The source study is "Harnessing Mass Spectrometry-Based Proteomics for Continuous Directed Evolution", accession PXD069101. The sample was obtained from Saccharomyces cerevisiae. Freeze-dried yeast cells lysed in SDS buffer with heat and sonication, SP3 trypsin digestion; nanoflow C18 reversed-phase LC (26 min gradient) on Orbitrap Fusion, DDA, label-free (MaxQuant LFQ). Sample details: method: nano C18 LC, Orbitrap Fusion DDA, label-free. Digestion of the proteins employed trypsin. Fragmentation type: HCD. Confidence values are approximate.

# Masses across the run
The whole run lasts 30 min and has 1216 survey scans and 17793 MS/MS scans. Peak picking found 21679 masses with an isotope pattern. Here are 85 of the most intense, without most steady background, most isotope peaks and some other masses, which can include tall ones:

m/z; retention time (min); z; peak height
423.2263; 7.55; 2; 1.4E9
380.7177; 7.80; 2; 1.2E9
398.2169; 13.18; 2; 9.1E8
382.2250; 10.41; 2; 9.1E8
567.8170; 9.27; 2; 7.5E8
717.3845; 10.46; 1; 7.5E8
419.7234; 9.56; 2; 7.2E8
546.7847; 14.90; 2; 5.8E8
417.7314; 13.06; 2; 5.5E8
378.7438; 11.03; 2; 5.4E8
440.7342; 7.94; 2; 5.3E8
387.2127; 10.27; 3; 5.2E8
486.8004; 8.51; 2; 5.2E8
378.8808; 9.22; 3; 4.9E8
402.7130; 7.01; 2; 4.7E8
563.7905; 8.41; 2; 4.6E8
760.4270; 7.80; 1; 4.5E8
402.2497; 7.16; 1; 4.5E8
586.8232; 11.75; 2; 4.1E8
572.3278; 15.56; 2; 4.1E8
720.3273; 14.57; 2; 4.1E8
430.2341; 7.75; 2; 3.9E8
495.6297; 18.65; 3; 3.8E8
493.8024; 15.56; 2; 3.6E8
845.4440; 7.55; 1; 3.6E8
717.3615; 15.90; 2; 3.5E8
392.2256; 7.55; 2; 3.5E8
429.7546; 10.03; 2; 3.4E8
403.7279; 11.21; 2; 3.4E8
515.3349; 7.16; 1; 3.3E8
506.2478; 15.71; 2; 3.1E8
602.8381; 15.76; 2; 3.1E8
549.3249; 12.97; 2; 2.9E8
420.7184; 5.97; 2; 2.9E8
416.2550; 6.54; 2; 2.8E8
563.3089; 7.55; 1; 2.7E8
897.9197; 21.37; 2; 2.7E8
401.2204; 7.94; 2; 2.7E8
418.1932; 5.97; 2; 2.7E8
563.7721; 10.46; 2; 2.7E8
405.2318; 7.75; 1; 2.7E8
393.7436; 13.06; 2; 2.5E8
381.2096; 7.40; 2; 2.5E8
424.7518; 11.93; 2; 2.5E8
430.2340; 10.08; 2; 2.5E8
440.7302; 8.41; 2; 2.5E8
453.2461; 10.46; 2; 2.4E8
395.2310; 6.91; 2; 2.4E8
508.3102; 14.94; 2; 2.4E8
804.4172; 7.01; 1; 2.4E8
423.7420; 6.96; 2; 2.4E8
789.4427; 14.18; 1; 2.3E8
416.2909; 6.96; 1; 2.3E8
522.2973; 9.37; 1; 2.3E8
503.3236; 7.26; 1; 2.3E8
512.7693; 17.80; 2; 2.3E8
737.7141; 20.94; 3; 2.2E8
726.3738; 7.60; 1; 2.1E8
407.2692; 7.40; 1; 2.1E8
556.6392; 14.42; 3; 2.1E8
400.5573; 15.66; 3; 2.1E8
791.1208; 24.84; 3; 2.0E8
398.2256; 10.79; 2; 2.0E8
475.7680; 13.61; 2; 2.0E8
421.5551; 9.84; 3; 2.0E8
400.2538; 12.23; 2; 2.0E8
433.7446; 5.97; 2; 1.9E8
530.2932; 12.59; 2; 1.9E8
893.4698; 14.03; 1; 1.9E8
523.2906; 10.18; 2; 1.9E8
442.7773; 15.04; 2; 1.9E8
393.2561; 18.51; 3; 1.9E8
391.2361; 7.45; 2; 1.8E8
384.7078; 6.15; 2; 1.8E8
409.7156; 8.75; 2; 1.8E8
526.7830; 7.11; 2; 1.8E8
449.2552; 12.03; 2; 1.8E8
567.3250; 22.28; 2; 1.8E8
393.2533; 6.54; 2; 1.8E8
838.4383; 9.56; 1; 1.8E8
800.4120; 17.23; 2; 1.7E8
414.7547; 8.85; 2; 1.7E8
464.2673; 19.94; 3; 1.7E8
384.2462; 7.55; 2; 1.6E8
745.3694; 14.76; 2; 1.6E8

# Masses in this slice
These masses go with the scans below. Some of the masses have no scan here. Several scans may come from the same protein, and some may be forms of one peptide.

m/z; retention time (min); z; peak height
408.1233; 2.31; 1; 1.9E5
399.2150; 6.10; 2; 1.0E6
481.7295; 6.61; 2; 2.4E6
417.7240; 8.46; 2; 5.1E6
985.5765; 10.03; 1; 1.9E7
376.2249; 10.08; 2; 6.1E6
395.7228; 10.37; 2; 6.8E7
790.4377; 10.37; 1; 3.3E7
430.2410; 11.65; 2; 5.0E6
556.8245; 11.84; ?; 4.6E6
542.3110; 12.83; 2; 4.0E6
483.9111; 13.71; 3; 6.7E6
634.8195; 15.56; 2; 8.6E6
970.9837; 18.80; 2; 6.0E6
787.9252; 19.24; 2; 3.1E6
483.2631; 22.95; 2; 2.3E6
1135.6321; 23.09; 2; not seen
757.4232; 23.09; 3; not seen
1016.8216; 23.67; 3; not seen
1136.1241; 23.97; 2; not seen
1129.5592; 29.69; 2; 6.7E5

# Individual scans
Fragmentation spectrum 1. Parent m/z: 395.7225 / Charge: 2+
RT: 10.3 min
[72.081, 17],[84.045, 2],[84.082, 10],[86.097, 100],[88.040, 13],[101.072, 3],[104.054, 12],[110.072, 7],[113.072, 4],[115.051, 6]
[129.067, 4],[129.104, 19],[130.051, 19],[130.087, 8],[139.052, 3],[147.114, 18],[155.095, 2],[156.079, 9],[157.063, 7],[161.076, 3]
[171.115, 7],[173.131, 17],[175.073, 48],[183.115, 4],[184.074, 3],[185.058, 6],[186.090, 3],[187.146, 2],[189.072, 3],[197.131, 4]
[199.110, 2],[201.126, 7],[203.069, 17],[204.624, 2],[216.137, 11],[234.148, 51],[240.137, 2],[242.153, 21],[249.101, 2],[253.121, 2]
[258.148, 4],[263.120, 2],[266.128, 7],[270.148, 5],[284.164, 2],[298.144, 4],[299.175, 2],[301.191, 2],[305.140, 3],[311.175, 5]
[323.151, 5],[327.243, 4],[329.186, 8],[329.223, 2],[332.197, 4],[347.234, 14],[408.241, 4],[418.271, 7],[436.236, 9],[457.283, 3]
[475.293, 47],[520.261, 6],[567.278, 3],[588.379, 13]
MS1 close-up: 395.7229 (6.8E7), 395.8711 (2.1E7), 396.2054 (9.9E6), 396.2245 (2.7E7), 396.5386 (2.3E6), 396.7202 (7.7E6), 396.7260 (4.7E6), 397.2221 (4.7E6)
Suggested sequence: DSLGALSK
Match probability: 99%
Peak labels: 147.114 = y1 | 234.148 = y2 | 347.234 = y3 | 418.271 = y4 | 475.293 = y5 | 588.379 = y6 | 203.069 = b2 | 129.104 = y1-H2O | 130.087 = y1-NH3 | 216.137 = y2-H2O | 329.223 = y3-H2O | 201.126 = y4-NH3 2+ | 457.283 = y5-H2O | 185.058 = b2-H2O | 298.144 = b3-H2O | 88.040 = a1 | 175.073 = a2 | 101.072 = int(GA-CO) | 129.067 = int(GA) | 171.115 = int(LG) | 240.137 = int(SLG-H2O) | 242.153 = int(LGA) | 258.148 = int(SLG) | 329.186 = int(SLGA) | 84.082 = K-NH3 immonium | 86.097 = L/I immonium

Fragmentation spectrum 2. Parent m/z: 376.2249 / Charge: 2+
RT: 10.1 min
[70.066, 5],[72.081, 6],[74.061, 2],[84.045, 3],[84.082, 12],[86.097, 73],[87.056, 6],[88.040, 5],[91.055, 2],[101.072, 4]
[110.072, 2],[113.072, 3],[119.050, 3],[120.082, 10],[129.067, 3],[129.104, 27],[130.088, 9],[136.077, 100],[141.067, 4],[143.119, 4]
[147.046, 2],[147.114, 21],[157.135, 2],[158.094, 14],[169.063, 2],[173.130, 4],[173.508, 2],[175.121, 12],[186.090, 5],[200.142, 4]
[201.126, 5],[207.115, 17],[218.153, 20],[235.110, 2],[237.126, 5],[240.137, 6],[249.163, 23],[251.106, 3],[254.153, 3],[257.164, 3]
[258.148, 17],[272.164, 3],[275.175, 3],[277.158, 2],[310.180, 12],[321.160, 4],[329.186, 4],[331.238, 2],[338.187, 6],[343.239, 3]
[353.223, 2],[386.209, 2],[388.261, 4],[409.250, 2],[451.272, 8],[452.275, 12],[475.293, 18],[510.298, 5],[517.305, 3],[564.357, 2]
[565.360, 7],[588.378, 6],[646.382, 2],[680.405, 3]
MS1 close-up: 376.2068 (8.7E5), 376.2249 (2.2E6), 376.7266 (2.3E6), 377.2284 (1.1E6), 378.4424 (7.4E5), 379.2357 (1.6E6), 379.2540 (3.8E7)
Suggested sequence: YLSGIAK
Match probability: 99%
Peak labels: 147.114 = y1 | 218.153 = y2 | 331.238 = y3 | 388.261 = y4 | 475.293 = y5 | 588.378 = y6 | 277.158 = b2 | 129.104 = y1-H2O | 130.088 = y1-NH3 | 200.142 = y2-H2O | 201.126 = y2-NH3 | 249.163 = a2 | 240.137 = int(LSG-H2O) | 258.148 = int(LSG) | 329.186 = int(SGIA) | 84.082 = K-NH3 immonium | 86.097 = L/I immonium | 136.077 = Y immonium

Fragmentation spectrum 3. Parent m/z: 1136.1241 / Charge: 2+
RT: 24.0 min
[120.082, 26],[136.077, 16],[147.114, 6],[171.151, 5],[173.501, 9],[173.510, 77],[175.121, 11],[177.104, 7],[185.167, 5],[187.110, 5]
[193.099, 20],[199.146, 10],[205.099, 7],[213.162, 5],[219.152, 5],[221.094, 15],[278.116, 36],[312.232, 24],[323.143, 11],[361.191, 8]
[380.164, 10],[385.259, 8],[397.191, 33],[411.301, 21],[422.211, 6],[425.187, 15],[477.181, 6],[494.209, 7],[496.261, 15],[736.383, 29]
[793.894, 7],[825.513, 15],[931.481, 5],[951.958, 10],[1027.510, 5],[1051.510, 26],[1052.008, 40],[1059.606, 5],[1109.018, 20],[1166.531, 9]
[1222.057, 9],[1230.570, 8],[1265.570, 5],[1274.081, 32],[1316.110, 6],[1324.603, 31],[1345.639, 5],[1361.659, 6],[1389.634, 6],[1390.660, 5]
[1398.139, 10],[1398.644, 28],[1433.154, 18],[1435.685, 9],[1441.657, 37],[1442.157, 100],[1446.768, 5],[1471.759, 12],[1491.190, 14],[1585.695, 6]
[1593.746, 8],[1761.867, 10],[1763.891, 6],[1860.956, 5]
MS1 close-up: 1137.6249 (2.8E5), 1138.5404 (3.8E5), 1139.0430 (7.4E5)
Suggested sequence: VVIVVGNGSSGQDIAN[Deamidated]QLTTVAK
Match probability: 65%
Competing matches: VVIVVGNGSSGQDIANQ[Deamidated]LTTVAK (5%)
The fragments leave the site open.
Peak labels for the first candidate: 147.114 = y1 | 1059.606 = y10 | 1446.768 = y14 | 1761.867 = y18 | 1860.956 = y19 | 199.146 = b2 | 312.232 = b3 | 411.301 = b4 | 171.151 = a2

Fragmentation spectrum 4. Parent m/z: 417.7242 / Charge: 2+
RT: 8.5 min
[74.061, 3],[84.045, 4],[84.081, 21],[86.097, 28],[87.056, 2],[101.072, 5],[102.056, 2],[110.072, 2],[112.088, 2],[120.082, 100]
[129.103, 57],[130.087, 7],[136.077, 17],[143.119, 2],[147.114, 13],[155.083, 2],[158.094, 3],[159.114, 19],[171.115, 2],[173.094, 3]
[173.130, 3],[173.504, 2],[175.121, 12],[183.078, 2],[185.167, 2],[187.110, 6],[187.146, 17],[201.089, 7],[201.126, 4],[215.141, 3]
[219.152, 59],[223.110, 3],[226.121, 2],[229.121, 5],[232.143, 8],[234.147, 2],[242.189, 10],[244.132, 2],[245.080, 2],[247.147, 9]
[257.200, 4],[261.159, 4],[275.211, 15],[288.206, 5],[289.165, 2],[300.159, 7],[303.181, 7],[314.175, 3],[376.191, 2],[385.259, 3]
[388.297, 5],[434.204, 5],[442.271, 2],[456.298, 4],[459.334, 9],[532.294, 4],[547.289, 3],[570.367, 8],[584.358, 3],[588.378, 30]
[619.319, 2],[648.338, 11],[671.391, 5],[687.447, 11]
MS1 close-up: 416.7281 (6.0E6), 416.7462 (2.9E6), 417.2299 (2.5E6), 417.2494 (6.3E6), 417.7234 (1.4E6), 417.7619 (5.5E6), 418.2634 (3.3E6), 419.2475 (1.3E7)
Suggested sequence: SVTLSDGR
Match probability: 99%
Peak labels: 175.121 = y1 | 232.143 = y2 | 434.204 = y4 | 547.289 = y5 | 648.338 = y6 | 187.110 = b2 | 158.094 = y1-NH3 | 159.114 = a2 | 74.061 = T immonium | 86.097 = L/I immonium | 112.088 = R-NH3 immonium
Likely interfering peptide: FVEALKK, 2+, precursor 417.76. Ions: 147.114 = y1 | 247.147 = b2 | 275.211 = y2 | 376.191 = b3 | 388.297 = y3 | 459.334 = y4 | 588.378 = y5 | 687.447 = y6

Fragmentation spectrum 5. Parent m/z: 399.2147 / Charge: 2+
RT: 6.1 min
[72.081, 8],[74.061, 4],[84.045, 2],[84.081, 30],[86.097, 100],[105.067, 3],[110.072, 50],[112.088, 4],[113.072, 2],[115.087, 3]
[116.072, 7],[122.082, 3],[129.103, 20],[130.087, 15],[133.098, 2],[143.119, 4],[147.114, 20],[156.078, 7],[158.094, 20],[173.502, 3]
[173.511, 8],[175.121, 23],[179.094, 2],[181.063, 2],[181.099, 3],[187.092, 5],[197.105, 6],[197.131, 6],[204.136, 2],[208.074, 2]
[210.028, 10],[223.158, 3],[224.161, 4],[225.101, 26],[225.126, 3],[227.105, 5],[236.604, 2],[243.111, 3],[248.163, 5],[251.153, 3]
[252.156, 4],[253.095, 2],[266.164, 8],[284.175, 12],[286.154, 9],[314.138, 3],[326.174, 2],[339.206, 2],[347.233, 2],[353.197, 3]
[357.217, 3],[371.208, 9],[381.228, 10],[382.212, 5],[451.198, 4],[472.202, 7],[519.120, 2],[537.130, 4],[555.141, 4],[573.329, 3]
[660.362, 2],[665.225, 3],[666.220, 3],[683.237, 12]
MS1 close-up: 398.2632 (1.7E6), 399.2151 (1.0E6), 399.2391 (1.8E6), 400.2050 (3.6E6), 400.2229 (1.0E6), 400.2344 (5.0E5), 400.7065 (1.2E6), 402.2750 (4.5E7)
Suggested sequence: HSPEVTK
Match probability: 99%
Peak labels: 147.114 = y1 | 248.163 = y2 | 347.233 = y3 | 573.329 = y5 | 660.362 = y6 | 225.101 = b2 | 451.198 = b4 | 129.103 = y1-H2O | 130.087 = y1-NH3 | 197.105 = a2 | 314.138 = int(SPE) | 326.174 = int(PEV) | 72.081 = V immonium | 74.061 = T immonium | 84.045 = E-H2O immonium | 84.081 = K-NH3 immonium | 110.072 = H immonium

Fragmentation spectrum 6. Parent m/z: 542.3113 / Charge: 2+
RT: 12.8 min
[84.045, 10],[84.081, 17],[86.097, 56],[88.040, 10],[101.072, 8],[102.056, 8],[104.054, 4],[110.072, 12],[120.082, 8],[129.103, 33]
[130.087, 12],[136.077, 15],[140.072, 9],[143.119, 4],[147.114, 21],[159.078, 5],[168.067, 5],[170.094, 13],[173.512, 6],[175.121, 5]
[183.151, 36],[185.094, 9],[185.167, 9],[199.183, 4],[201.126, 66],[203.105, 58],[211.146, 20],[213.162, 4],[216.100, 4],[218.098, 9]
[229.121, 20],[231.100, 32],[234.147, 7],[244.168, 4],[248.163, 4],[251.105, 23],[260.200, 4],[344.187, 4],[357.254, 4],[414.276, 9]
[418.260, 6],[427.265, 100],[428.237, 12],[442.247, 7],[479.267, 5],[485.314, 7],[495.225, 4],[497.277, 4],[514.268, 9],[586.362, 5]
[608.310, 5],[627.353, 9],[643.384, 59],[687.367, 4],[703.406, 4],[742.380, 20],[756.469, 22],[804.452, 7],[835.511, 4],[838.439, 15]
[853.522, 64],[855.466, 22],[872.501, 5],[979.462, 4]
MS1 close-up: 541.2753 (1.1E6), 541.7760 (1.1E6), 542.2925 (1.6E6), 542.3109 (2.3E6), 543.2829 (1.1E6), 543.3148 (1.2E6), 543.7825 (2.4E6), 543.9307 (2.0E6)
Suggested sequence: TEPLGTAGPLK
Match probability: 99%
Peak labels: 147.114 = y1 | 260.200 = y2 | 357.254 = y3 | 414.276 = y4 | 485.314 = y5 | 586.362 = y6 | 643.384 = y7 | 756.469 = y8 | 853.522 = y9 | 427.265 = y9 2+ | 231.100 = b2 | 129.103 = y1-H2O | 130.087 = y1-NH3 | 835.511 = y9-H2O | 418.260 = y9-H2O 2+ | 203.105 = a2 | 159.078 = int(GT) | 183.151 = int(PL-CO) | 211.146 = int(PL) | 497.277 = int(PLGTAG) | 84.045 = E-H2O immonium | 84.081 = K-NH3 immonium | 86.097 = L/I immonium | 102.056 = E immonium

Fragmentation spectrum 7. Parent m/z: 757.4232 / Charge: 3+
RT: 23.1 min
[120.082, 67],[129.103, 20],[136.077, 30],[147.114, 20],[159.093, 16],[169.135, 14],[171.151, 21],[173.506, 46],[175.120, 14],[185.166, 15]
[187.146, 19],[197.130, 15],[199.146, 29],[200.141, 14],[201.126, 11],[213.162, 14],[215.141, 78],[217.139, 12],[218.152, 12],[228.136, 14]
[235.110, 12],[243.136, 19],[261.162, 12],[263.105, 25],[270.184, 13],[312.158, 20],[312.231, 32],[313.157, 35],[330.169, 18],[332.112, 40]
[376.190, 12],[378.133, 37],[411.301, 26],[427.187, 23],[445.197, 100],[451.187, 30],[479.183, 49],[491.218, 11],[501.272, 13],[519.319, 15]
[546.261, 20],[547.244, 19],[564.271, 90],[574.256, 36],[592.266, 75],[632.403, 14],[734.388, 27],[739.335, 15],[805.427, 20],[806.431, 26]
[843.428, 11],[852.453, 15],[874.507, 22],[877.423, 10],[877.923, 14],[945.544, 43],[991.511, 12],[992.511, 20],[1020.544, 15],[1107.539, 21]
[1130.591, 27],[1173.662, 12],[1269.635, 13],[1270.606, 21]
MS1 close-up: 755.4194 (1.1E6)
Suggested sequence: VVIVVGNGSSGQDIANQLTTVAK
Match probability: 90%
Peak labels: 147.114 = y1 | 218.152 = y2 | 519.319 = y5 | 632.403 = y6 | 874.507 = y8 | 945.544 = y9 | 1173.662 = y11 | 199.146 = b2 | 312.231 = b3 | 411.301 = b4 | 129.103 = y1-H2O | 200.141 = y2-H2O | 201.126 = y2-NH3 | 843.428 = y17-H2O 2+ | 171.151 = a2

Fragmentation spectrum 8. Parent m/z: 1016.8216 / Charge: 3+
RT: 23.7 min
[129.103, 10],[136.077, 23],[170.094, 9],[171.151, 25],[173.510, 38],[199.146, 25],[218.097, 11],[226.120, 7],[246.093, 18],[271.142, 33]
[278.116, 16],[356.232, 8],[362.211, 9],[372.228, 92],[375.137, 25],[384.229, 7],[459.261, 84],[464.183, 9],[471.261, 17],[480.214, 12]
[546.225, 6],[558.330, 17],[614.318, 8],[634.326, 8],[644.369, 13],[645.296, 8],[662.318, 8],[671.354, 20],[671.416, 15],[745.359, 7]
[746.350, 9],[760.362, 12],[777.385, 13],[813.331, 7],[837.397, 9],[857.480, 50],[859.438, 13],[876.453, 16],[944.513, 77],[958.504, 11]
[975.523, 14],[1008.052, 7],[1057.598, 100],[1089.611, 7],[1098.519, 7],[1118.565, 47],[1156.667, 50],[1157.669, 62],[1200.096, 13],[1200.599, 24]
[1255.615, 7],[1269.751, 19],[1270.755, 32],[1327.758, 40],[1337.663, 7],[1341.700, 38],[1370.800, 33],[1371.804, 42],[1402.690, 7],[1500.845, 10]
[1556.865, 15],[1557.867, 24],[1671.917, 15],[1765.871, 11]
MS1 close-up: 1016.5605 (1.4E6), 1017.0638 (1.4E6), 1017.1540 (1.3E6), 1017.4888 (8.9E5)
Suggested sequence: NMEFQYPGTSKPQITDINFQC[Carbamidomethyl]SLSSR
Match probability: 90%
Peak labels: 837.397 = y7 | 1098.519 = y9 | 1765.871 = y15 | 1118.565 = y20 2+ | 1200.096 = y21 2+ | 1337.663 = y23 2+ | 246.093 = b2 | 375.137 = b3 | 813.331 = b6 | 1255.615 = y22-NH3 2+ | 218.097 = a2 | 136.077 = Y immonium | 1200.599 = y21 2+ 13C

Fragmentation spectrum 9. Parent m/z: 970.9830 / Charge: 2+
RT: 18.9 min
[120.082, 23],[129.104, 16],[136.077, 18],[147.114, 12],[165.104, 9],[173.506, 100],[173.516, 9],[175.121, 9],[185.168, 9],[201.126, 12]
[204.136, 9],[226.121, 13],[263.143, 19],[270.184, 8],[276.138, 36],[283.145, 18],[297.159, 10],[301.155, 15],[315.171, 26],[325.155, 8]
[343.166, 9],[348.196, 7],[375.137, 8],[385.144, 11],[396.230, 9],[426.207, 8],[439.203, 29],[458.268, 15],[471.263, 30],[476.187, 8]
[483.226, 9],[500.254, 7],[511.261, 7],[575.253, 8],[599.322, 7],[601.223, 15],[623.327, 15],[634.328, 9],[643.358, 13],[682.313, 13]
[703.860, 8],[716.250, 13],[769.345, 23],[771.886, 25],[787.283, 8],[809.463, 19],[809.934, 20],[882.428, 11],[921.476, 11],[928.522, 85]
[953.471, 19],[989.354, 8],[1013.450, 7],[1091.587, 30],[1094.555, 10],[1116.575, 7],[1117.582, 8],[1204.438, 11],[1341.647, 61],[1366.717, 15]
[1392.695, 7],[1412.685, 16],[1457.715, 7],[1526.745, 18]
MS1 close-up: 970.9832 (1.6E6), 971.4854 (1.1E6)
Suggested sequence: VTNMEFQYPGTSKPQIT
Match probability: 90%
Peak labels: 458.268 = y4 | 928.522 = y9 | 1091.587 = y10 | 1366.717 = y12 | 201.126 = b2 | 315.171 = b3 | 575.253 = b5 | 1013.450 = b8 | 297.159 = b3-H2O | 343.166 = int(PGTS) | 375.137 = int(NME) | 439.203 = int(FQY) | 471.263 = int(PGTSK) | 476.187 = int(TNME) | 120.082 = F immonium | 136.077 = Y immonium

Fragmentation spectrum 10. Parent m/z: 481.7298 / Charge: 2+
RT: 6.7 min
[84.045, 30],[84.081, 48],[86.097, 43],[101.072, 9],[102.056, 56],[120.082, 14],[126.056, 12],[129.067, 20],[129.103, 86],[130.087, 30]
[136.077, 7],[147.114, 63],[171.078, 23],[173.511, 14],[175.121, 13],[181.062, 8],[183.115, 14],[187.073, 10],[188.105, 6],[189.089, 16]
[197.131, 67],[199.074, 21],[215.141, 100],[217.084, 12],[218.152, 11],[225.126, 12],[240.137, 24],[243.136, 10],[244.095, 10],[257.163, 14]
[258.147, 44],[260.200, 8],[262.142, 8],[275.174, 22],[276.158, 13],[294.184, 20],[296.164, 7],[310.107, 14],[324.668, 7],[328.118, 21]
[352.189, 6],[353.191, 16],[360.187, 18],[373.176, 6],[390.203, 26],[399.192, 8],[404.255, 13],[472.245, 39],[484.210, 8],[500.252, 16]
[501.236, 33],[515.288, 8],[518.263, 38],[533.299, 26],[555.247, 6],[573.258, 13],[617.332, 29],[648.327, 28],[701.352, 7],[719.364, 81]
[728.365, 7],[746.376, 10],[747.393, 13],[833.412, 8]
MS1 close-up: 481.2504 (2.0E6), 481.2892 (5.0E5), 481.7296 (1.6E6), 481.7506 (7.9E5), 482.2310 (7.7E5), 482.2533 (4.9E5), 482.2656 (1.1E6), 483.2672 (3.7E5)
Suggested sequence: ESEVQDQK
Match probability: 99%
Peak labels: 147.114 = y1 | 275.174 = y2 | 390.203 = y3 | 518.263 = y4 | 617.332 = y5 | 746.376 = y6 | 833.412 = y7 | 217.084 = b2 | 573.258 = b5 | 129.103 = y1-H2O | 130.087 = y1-NH3 | 257.163 = y2-H2O | 258.147 = y2-NH3 | 373.176 = y3-NH3 | 500.252 = y4-H2O | 501.236 = y4-NH3 | 728.365 = y6-H2O | 199.074 = b2-H2O | 328.118 = b3-H2O | 555.247 = b5-H2O | 102.056 = a1 | 189.089 = a2 | 84.045 = E-H2O immonium | 84.081 = K-NH3 immonium | 101.072 = Q immonium

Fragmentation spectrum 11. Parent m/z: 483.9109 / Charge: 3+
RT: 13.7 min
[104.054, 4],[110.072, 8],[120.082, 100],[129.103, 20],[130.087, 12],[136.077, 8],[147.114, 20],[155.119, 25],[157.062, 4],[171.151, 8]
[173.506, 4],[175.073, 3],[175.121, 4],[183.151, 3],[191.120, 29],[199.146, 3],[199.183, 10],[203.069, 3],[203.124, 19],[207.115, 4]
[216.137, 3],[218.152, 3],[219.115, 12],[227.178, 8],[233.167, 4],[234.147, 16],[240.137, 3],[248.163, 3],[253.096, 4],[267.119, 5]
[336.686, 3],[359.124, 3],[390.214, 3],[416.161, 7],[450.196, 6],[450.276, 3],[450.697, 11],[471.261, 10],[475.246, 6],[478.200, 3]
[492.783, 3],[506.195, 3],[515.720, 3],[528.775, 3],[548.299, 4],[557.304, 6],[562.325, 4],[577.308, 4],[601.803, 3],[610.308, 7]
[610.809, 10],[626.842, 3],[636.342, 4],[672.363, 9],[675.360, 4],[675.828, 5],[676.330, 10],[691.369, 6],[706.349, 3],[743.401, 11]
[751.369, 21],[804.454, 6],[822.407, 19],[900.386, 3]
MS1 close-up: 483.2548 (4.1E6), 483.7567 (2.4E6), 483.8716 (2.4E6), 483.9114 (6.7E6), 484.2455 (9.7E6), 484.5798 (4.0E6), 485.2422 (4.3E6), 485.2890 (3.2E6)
Suggested sequence: VMYDHLETNISK
Match probability: 99%
Peak labels: 147.114 = y1 | 234.147 = y2 | 562.325 = y5 | 691.369 = y6 | 804.454 = y7 | 471.261 = y8 2+ | 528.775 = y9 2+ | 610.308 = y10 2+ | 675.828 = y11 2+ | 129.103 = y1-H2O | 130.087 = y1-NH3 | 216.137 = y2-H2O | 203.124 = a2 | 416.161 = int(YDH) | 104.054 = M immonium | 110.072 = H immonium | 136.077 = Y immonium | 610.809 = y10 2+ 13C

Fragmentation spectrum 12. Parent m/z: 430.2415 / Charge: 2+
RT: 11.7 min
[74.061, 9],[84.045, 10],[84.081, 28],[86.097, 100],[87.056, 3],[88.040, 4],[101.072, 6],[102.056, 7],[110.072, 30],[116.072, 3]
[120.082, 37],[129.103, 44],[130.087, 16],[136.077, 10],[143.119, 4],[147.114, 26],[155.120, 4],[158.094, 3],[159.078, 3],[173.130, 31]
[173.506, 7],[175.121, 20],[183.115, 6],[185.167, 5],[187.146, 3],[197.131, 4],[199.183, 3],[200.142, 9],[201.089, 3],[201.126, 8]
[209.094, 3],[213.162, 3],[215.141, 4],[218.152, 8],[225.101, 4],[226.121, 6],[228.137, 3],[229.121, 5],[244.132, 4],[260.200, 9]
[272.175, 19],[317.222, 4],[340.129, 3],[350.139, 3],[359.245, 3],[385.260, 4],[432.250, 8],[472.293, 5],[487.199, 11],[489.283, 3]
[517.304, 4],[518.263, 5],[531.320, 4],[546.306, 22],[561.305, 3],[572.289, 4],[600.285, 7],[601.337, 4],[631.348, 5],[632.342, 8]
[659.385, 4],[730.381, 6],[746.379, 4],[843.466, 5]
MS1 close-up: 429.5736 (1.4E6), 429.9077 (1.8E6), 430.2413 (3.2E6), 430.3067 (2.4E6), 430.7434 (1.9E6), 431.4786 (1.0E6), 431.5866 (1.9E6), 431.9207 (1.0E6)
Suggested sequence: HSDFLLK
Match probability: 95%
Peak labels: 147.114 = y1 | 260.200 = y2 | 225.101 = b2 | 340.129 = b3 | 487.199 = b4 | 600.285 = b5 | 129.103 = y1-H2O | 130.087 = y1-NH3 | 572.289 = a5 | 350.139 = int(SDF) | 84.081 = K-NH3 immonium | 86.097 = L/I immonium | 88.040 = D immonium | 110.072 = H immonium | 120.082 = F immonium

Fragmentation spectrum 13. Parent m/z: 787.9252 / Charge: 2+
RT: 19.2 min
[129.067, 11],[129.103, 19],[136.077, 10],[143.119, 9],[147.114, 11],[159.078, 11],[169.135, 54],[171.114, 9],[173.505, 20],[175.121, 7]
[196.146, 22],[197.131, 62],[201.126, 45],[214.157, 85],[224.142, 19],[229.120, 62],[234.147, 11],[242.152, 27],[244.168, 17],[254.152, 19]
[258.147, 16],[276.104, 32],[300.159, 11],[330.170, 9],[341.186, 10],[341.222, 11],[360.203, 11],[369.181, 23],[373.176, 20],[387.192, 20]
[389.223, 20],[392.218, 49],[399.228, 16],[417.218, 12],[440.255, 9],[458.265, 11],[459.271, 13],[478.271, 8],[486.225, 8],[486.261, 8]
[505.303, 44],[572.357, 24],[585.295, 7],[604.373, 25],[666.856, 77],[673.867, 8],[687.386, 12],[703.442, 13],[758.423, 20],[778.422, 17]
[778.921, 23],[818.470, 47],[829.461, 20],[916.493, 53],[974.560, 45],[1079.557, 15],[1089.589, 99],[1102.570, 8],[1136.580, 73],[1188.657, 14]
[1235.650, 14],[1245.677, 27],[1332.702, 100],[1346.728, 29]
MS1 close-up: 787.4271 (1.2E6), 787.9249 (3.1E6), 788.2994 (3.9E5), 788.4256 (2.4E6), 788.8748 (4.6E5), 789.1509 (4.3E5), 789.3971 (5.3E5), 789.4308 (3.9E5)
Suggested sequence: VETGVDGVDVVIGTSK
Match probability: 99%
Peak labels: 147.114 = y1 | 234.147 = y2 | 392.218 = y4 | 505.303 = y5 | 604.373 = y6 | 703.442 = y7 | 818.470 = y8 | 459.271 = y9 2+ | 974.560 = y10 | 1089.589 = y11 | 1188.657 = y12 | 1245.677 = y13 | 1346.728 = y14 | 673.867 = y14 2+ | 229.120 = b2 | 330.170 = b3 | 387.192 = b4 | 486.261 = b5 | 129.103 = y1-H2O | 369.181 = b4-H2O | 201.126 = a2 | 458.265 = a5 | 778.921 = p-H2O 2+ | 258.147 = int(TGV) | 373.176 = int(TGVD)

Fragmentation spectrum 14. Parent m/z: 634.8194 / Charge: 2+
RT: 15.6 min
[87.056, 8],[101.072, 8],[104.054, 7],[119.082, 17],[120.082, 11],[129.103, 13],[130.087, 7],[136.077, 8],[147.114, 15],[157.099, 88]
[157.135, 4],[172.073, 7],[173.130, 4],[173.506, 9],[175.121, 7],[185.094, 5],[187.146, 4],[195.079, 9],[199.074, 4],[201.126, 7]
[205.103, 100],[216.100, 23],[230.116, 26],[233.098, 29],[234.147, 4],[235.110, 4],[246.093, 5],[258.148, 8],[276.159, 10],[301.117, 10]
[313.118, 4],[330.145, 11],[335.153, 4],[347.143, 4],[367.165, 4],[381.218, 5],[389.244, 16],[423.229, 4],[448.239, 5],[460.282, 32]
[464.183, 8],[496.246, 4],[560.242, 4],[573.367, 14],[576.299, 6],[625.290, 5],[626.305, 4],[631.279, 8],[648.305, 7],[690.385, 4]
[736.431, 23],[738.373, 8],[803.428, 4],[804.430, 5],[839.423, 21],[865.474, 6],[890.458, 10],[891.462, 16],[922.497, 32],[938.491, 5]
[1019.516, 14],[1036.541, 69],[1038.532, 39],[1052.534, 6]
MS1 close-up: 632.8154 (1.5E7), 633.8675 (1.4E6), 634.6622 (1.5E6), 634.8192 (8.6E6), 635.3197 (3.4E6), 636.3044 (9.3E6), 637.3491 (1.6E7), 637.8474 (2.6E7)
Suggested sequence: TMNGEYIALEK
Match probability: 99%
Peak labels: 147.114 = y1 | 276.159 = y2 | 389.244 = y3 | 460.282 = y4 | 573.367 = y5 | 736.431 = y6 | 865.474 = y7 | 922.497 = y8 | 1036.541 = y9 | 233.098 = b2 | 347.143 = b3 | 129.103 = y1-H2O | 130.087 = y1-NH3 | 258.148 = y2-H2O | 1019.516 = y9-NH3 | 205.103 = a2 | 626.305 = p-NH3 2+ | 172.073 = int(NG) | 246.093 = int(MN) | 301.117 = int(NGE) | 464.183 = int(NGEY) | 87.056 = N immonium | 104.054 = M immonium | 136.077 = Y immonium

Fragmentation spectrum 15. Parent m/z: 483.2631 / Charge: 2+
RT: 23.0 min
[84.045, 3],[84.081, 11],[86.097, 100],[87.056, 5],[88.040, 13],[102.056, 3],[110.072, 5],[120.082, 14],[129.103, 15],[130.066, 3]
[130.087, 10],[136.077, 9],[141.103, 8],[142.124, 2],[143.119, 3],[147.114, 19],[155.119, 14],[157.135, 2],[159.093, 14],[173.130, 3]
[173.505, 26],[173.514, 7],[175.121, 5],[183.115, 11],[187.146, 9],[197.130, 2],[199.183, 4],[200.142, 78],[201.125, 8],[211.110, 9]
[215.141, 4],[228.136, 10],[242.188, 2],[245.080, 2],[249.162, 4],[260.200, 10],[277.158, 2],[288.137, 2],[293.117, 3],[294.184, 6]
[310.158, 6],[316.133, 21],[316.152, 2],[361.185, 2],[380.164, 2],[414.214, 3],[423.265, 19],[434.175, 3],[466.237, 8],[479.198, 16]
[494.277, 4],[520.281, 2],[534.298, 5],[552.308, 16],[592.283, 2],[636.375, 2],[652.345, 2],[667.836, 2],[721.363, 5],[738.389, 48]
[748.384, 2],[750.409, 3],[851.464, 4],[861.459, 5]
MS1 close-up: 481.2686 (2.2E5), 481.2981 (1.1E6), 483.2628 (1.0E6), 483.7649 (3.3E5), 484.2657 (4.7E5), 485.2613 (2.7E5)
Suggested sequence: NIWEYLK
Match probability: 99%
Peak labels: 147.114 = y1 | 260.200 = y2 | 423.265 = y3 | 552.308 = y4 | 738.389 = y5 | 228.136 = b2 | 414.214 = b3 | 129.103 = y1-H2O | 130.087 = y1-NH3 | 242.188 = y2-H2O | 534.298 = y4-H2O | 721.363 = y5-NH3 | 361.185 = y5-NH3 2+ | 211.110 = b2-NH3 | 87.056 = a1 | 200.142 = a2 | 249.162 = int(YL-CO) | 277.158 = int(YL) | 288.137 = int(WE-CO) | 293.117 = int(EY) | 316.133 = int(WE) | 479.198 = int(WEY) | 592.283 = int(IWEY) | 84.045 = E-H2O immonium | 84.081 = K-NH3 immonium | 86.097 = L/I immonium | 102.056 = E immonium | 136.077 = Y immonium | 159.093 = W immonium

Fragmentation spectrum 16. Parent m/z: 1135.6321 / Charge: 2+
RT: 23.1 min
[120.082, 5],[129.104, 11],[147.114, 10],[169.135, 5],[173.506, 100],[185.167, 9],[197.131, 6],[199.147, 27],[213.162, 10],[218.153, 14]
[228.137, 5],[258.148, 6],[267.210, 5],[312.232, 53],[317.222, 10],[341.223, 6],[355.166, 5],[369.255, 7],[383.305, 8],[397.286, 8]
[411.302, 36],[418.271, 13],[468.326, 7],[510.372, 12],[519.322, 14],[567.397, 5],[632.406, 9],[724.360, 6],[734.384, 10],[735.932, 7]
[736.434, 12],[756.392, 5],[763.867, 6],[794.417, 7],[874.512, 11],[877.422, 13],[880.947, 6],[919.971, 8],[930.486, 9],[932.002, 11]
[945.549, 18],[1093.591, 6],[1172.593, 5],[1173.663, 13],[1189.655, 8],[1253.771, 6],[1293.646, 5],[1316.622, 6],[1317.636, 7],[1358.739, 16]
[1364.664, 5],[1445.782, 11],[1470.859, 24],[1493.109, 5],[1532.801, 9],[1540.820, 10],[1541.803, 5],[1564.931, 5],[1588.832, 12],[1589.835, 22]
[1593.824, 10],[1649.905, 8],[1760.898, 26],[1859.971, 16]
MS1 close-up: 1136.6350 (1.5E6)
The same neutral mass as scan 7, in a different charge state and at about the same time. The peaks in common include that scan's b4, y1, y2, y5, y6, y8, y9 and y11.
Suggested sequence: VVIVVGNGSSGQDIANQLTTVAK
Match probability: 99%
Peak labels: 147.114 = y1 | 218.153 = y2 | 317.222 = y3 | 418.271 = y4 | 519.322 = y5 | 632.406 = y6 | 874.512 = y8 | 945.549 = y9 | 1173.663 = y11 | 1358.739 = y13 | 1445.782 = y14 | 1532.801 = y15 | 1589.835 = y16 | 1760.898 = y18 | 880.947 = y18 2+ | 1859.971 = y19 | 930.486 = y19 2+ | 199.147 = b2 | 312.232 = b3 | 411.302 = b4 | 510.372 = b5 | 567.397 = b6 | 129.104 = y1-H2O | 383.305 = a4 | 185.167 = int(VI-CO) | 213.162 = int(VI) | 369.255 = int(IVVG)

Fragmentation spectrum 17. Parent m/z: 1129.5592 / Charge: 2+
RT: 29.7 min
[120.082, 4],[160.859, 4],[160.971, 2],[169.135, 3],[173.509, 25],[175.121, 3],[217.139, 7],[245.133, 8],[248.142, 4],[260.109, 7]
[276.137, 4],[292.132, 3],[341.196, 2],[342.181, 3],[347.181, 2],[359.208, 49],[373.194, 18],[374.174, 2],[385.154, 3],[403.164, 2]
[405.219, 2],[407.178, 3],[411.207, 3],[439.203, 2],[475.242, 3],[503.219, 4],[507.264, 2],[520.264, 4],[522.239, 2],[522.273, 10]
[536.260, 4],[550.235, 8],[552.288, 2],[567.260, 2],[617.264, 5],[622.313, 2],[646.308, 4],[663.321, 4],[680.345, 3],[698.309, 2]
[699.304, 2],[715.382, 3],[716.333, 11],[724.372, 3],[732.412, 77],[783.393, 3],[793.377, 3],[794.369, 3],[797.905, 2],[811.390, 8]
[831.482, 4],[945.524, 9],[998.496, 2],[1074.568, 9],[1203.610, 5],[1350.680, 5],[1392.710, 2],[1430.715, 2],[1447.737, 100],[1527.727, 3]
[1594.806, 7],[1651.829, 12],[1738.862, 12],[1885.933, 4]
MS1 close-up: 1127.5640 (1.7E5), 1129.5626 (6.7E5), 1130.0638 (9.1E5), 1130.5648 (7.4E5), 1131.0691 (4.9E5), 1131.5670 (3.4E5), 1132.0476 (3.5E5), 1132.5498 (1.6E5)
Suggested sequence: LMQFSGFPFEENVPLYPSR
Match probability: 99%
Peak labels: 175.121 = y1 | 359.208 = y3 | 522.273 = y4 | 732.412 = y6 | 831.482 = y7 | 945.524 = y8 | 1074.568 = y9 | 1203.610 = y10 | 1350.680 = y11 | 1447.737 = y12 | 724.372 = y12 2+ | 1594.806 = y13 | 797.905 = y13 2+ | 1651.829 = y14 | 1738.862 = y15 | 1885.933 = y16 | 245.133 = b2 | 373.194 = b3 | 520.264 = b4 | 811.390 = b7 | 341.196 = y3-H2O | 342.181 = y3-NH3 | 715.382 = y6-NH3 | 1430.715 = y12-NH3 | 998.496 = y17-H2O 2+ | 646.308 = b6-H2O | 793.377 = b7-H2O | 794.369 = b7-NH3 | 217.139 = a2 | 783.393 = a7 | 248.142 = int(QF-CO) | 260.109 = int(MQ) | 276.137 = int(QF) | 292.132 = int(FSG) | 374.174 = int(PFE) | 407.178 = int(MQF) | 439.203 = int(FSGF) | 503.219 = int(PFEE) | 617.264 = int(PFEEN) | 716.333 = int(PFEENV) | 120.082 = F immonium

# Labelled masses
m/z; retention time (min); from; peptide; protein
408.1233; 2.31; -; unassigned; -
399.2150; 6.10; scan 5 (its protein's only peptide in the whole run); HSPEVTK; AIM2 (rests on one peptide)
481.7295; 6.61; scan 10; ESEVQDQK; PHO12 (or a close relative)
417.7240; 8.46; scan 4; SVTLSDGR; FMO1
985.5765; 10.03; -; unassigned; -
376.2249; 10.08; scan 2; YLSGIAK; PHO12 (or a close relative)
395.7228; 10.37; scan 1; DSLGALSK; YEF3 (or a close relative)
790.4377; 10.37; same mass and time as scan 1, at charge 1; DSLGALSK; YEF3 (or a close relative)
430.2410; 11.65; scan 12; HSDFLLK; ERP4
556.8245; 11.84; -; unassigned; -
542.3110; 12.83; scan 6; TEPLGTAGPLK; PSA1
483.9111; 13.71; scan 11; VMYDHLETNISK; FMO1
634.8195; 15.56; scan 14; TMNGEYIALEK; FAA1
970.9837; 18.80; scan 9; VTNMEFQYPGTSKPQIT; YEF3
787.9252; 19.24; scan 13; VETGVDGVDVVIGTSK; LYS20 (or a close relative)
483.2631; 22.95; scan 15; NIWEYLK; FMO1
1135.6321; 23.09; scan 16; VVIVVGNGSSGQDIANQLTTVAK; FMO1
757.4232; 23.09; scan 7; VVIVVGNGSSGQDIANQLTTVAK; FMO1
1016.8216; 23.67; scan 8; NMEFQYPGTSKPQITDINFQC[Carbamidomethyl]SLSSR; YEF3
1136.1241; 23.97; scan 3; VVIVVGNGSSGQDIAN[Deamidated]QLTTVAK (uncertain); FMO1, if the peptide is right
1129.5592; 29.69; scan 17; LMQFSGFPFEENVPLYPSR; FMO1

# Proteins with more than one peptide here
- Scans 1, 8 and 9: 3 peptides of Elongation factor 3A (YEF3, P16521). These scans cover residues 669-696 and 930-937 of its 1044 residues. 1 of the peptides could also come from a close relative.
- Scans 2 and 10: 2 peptides of Acid phosphatase PHO12 (PHO12, P38693). These scans cover residues 234-240 and 323-330 of its 467 residues. Each could also come from a close relative.
- Scans 4, 7, 11, 15, 16 and 17: 5 peptides of Thiol-specific monooxygenase (FMO1, P38866). These scans cover residues 58-69, 71-89, 91-97, 190-212 and 246-253 of its 432 residues. Scan 3 may belong here too.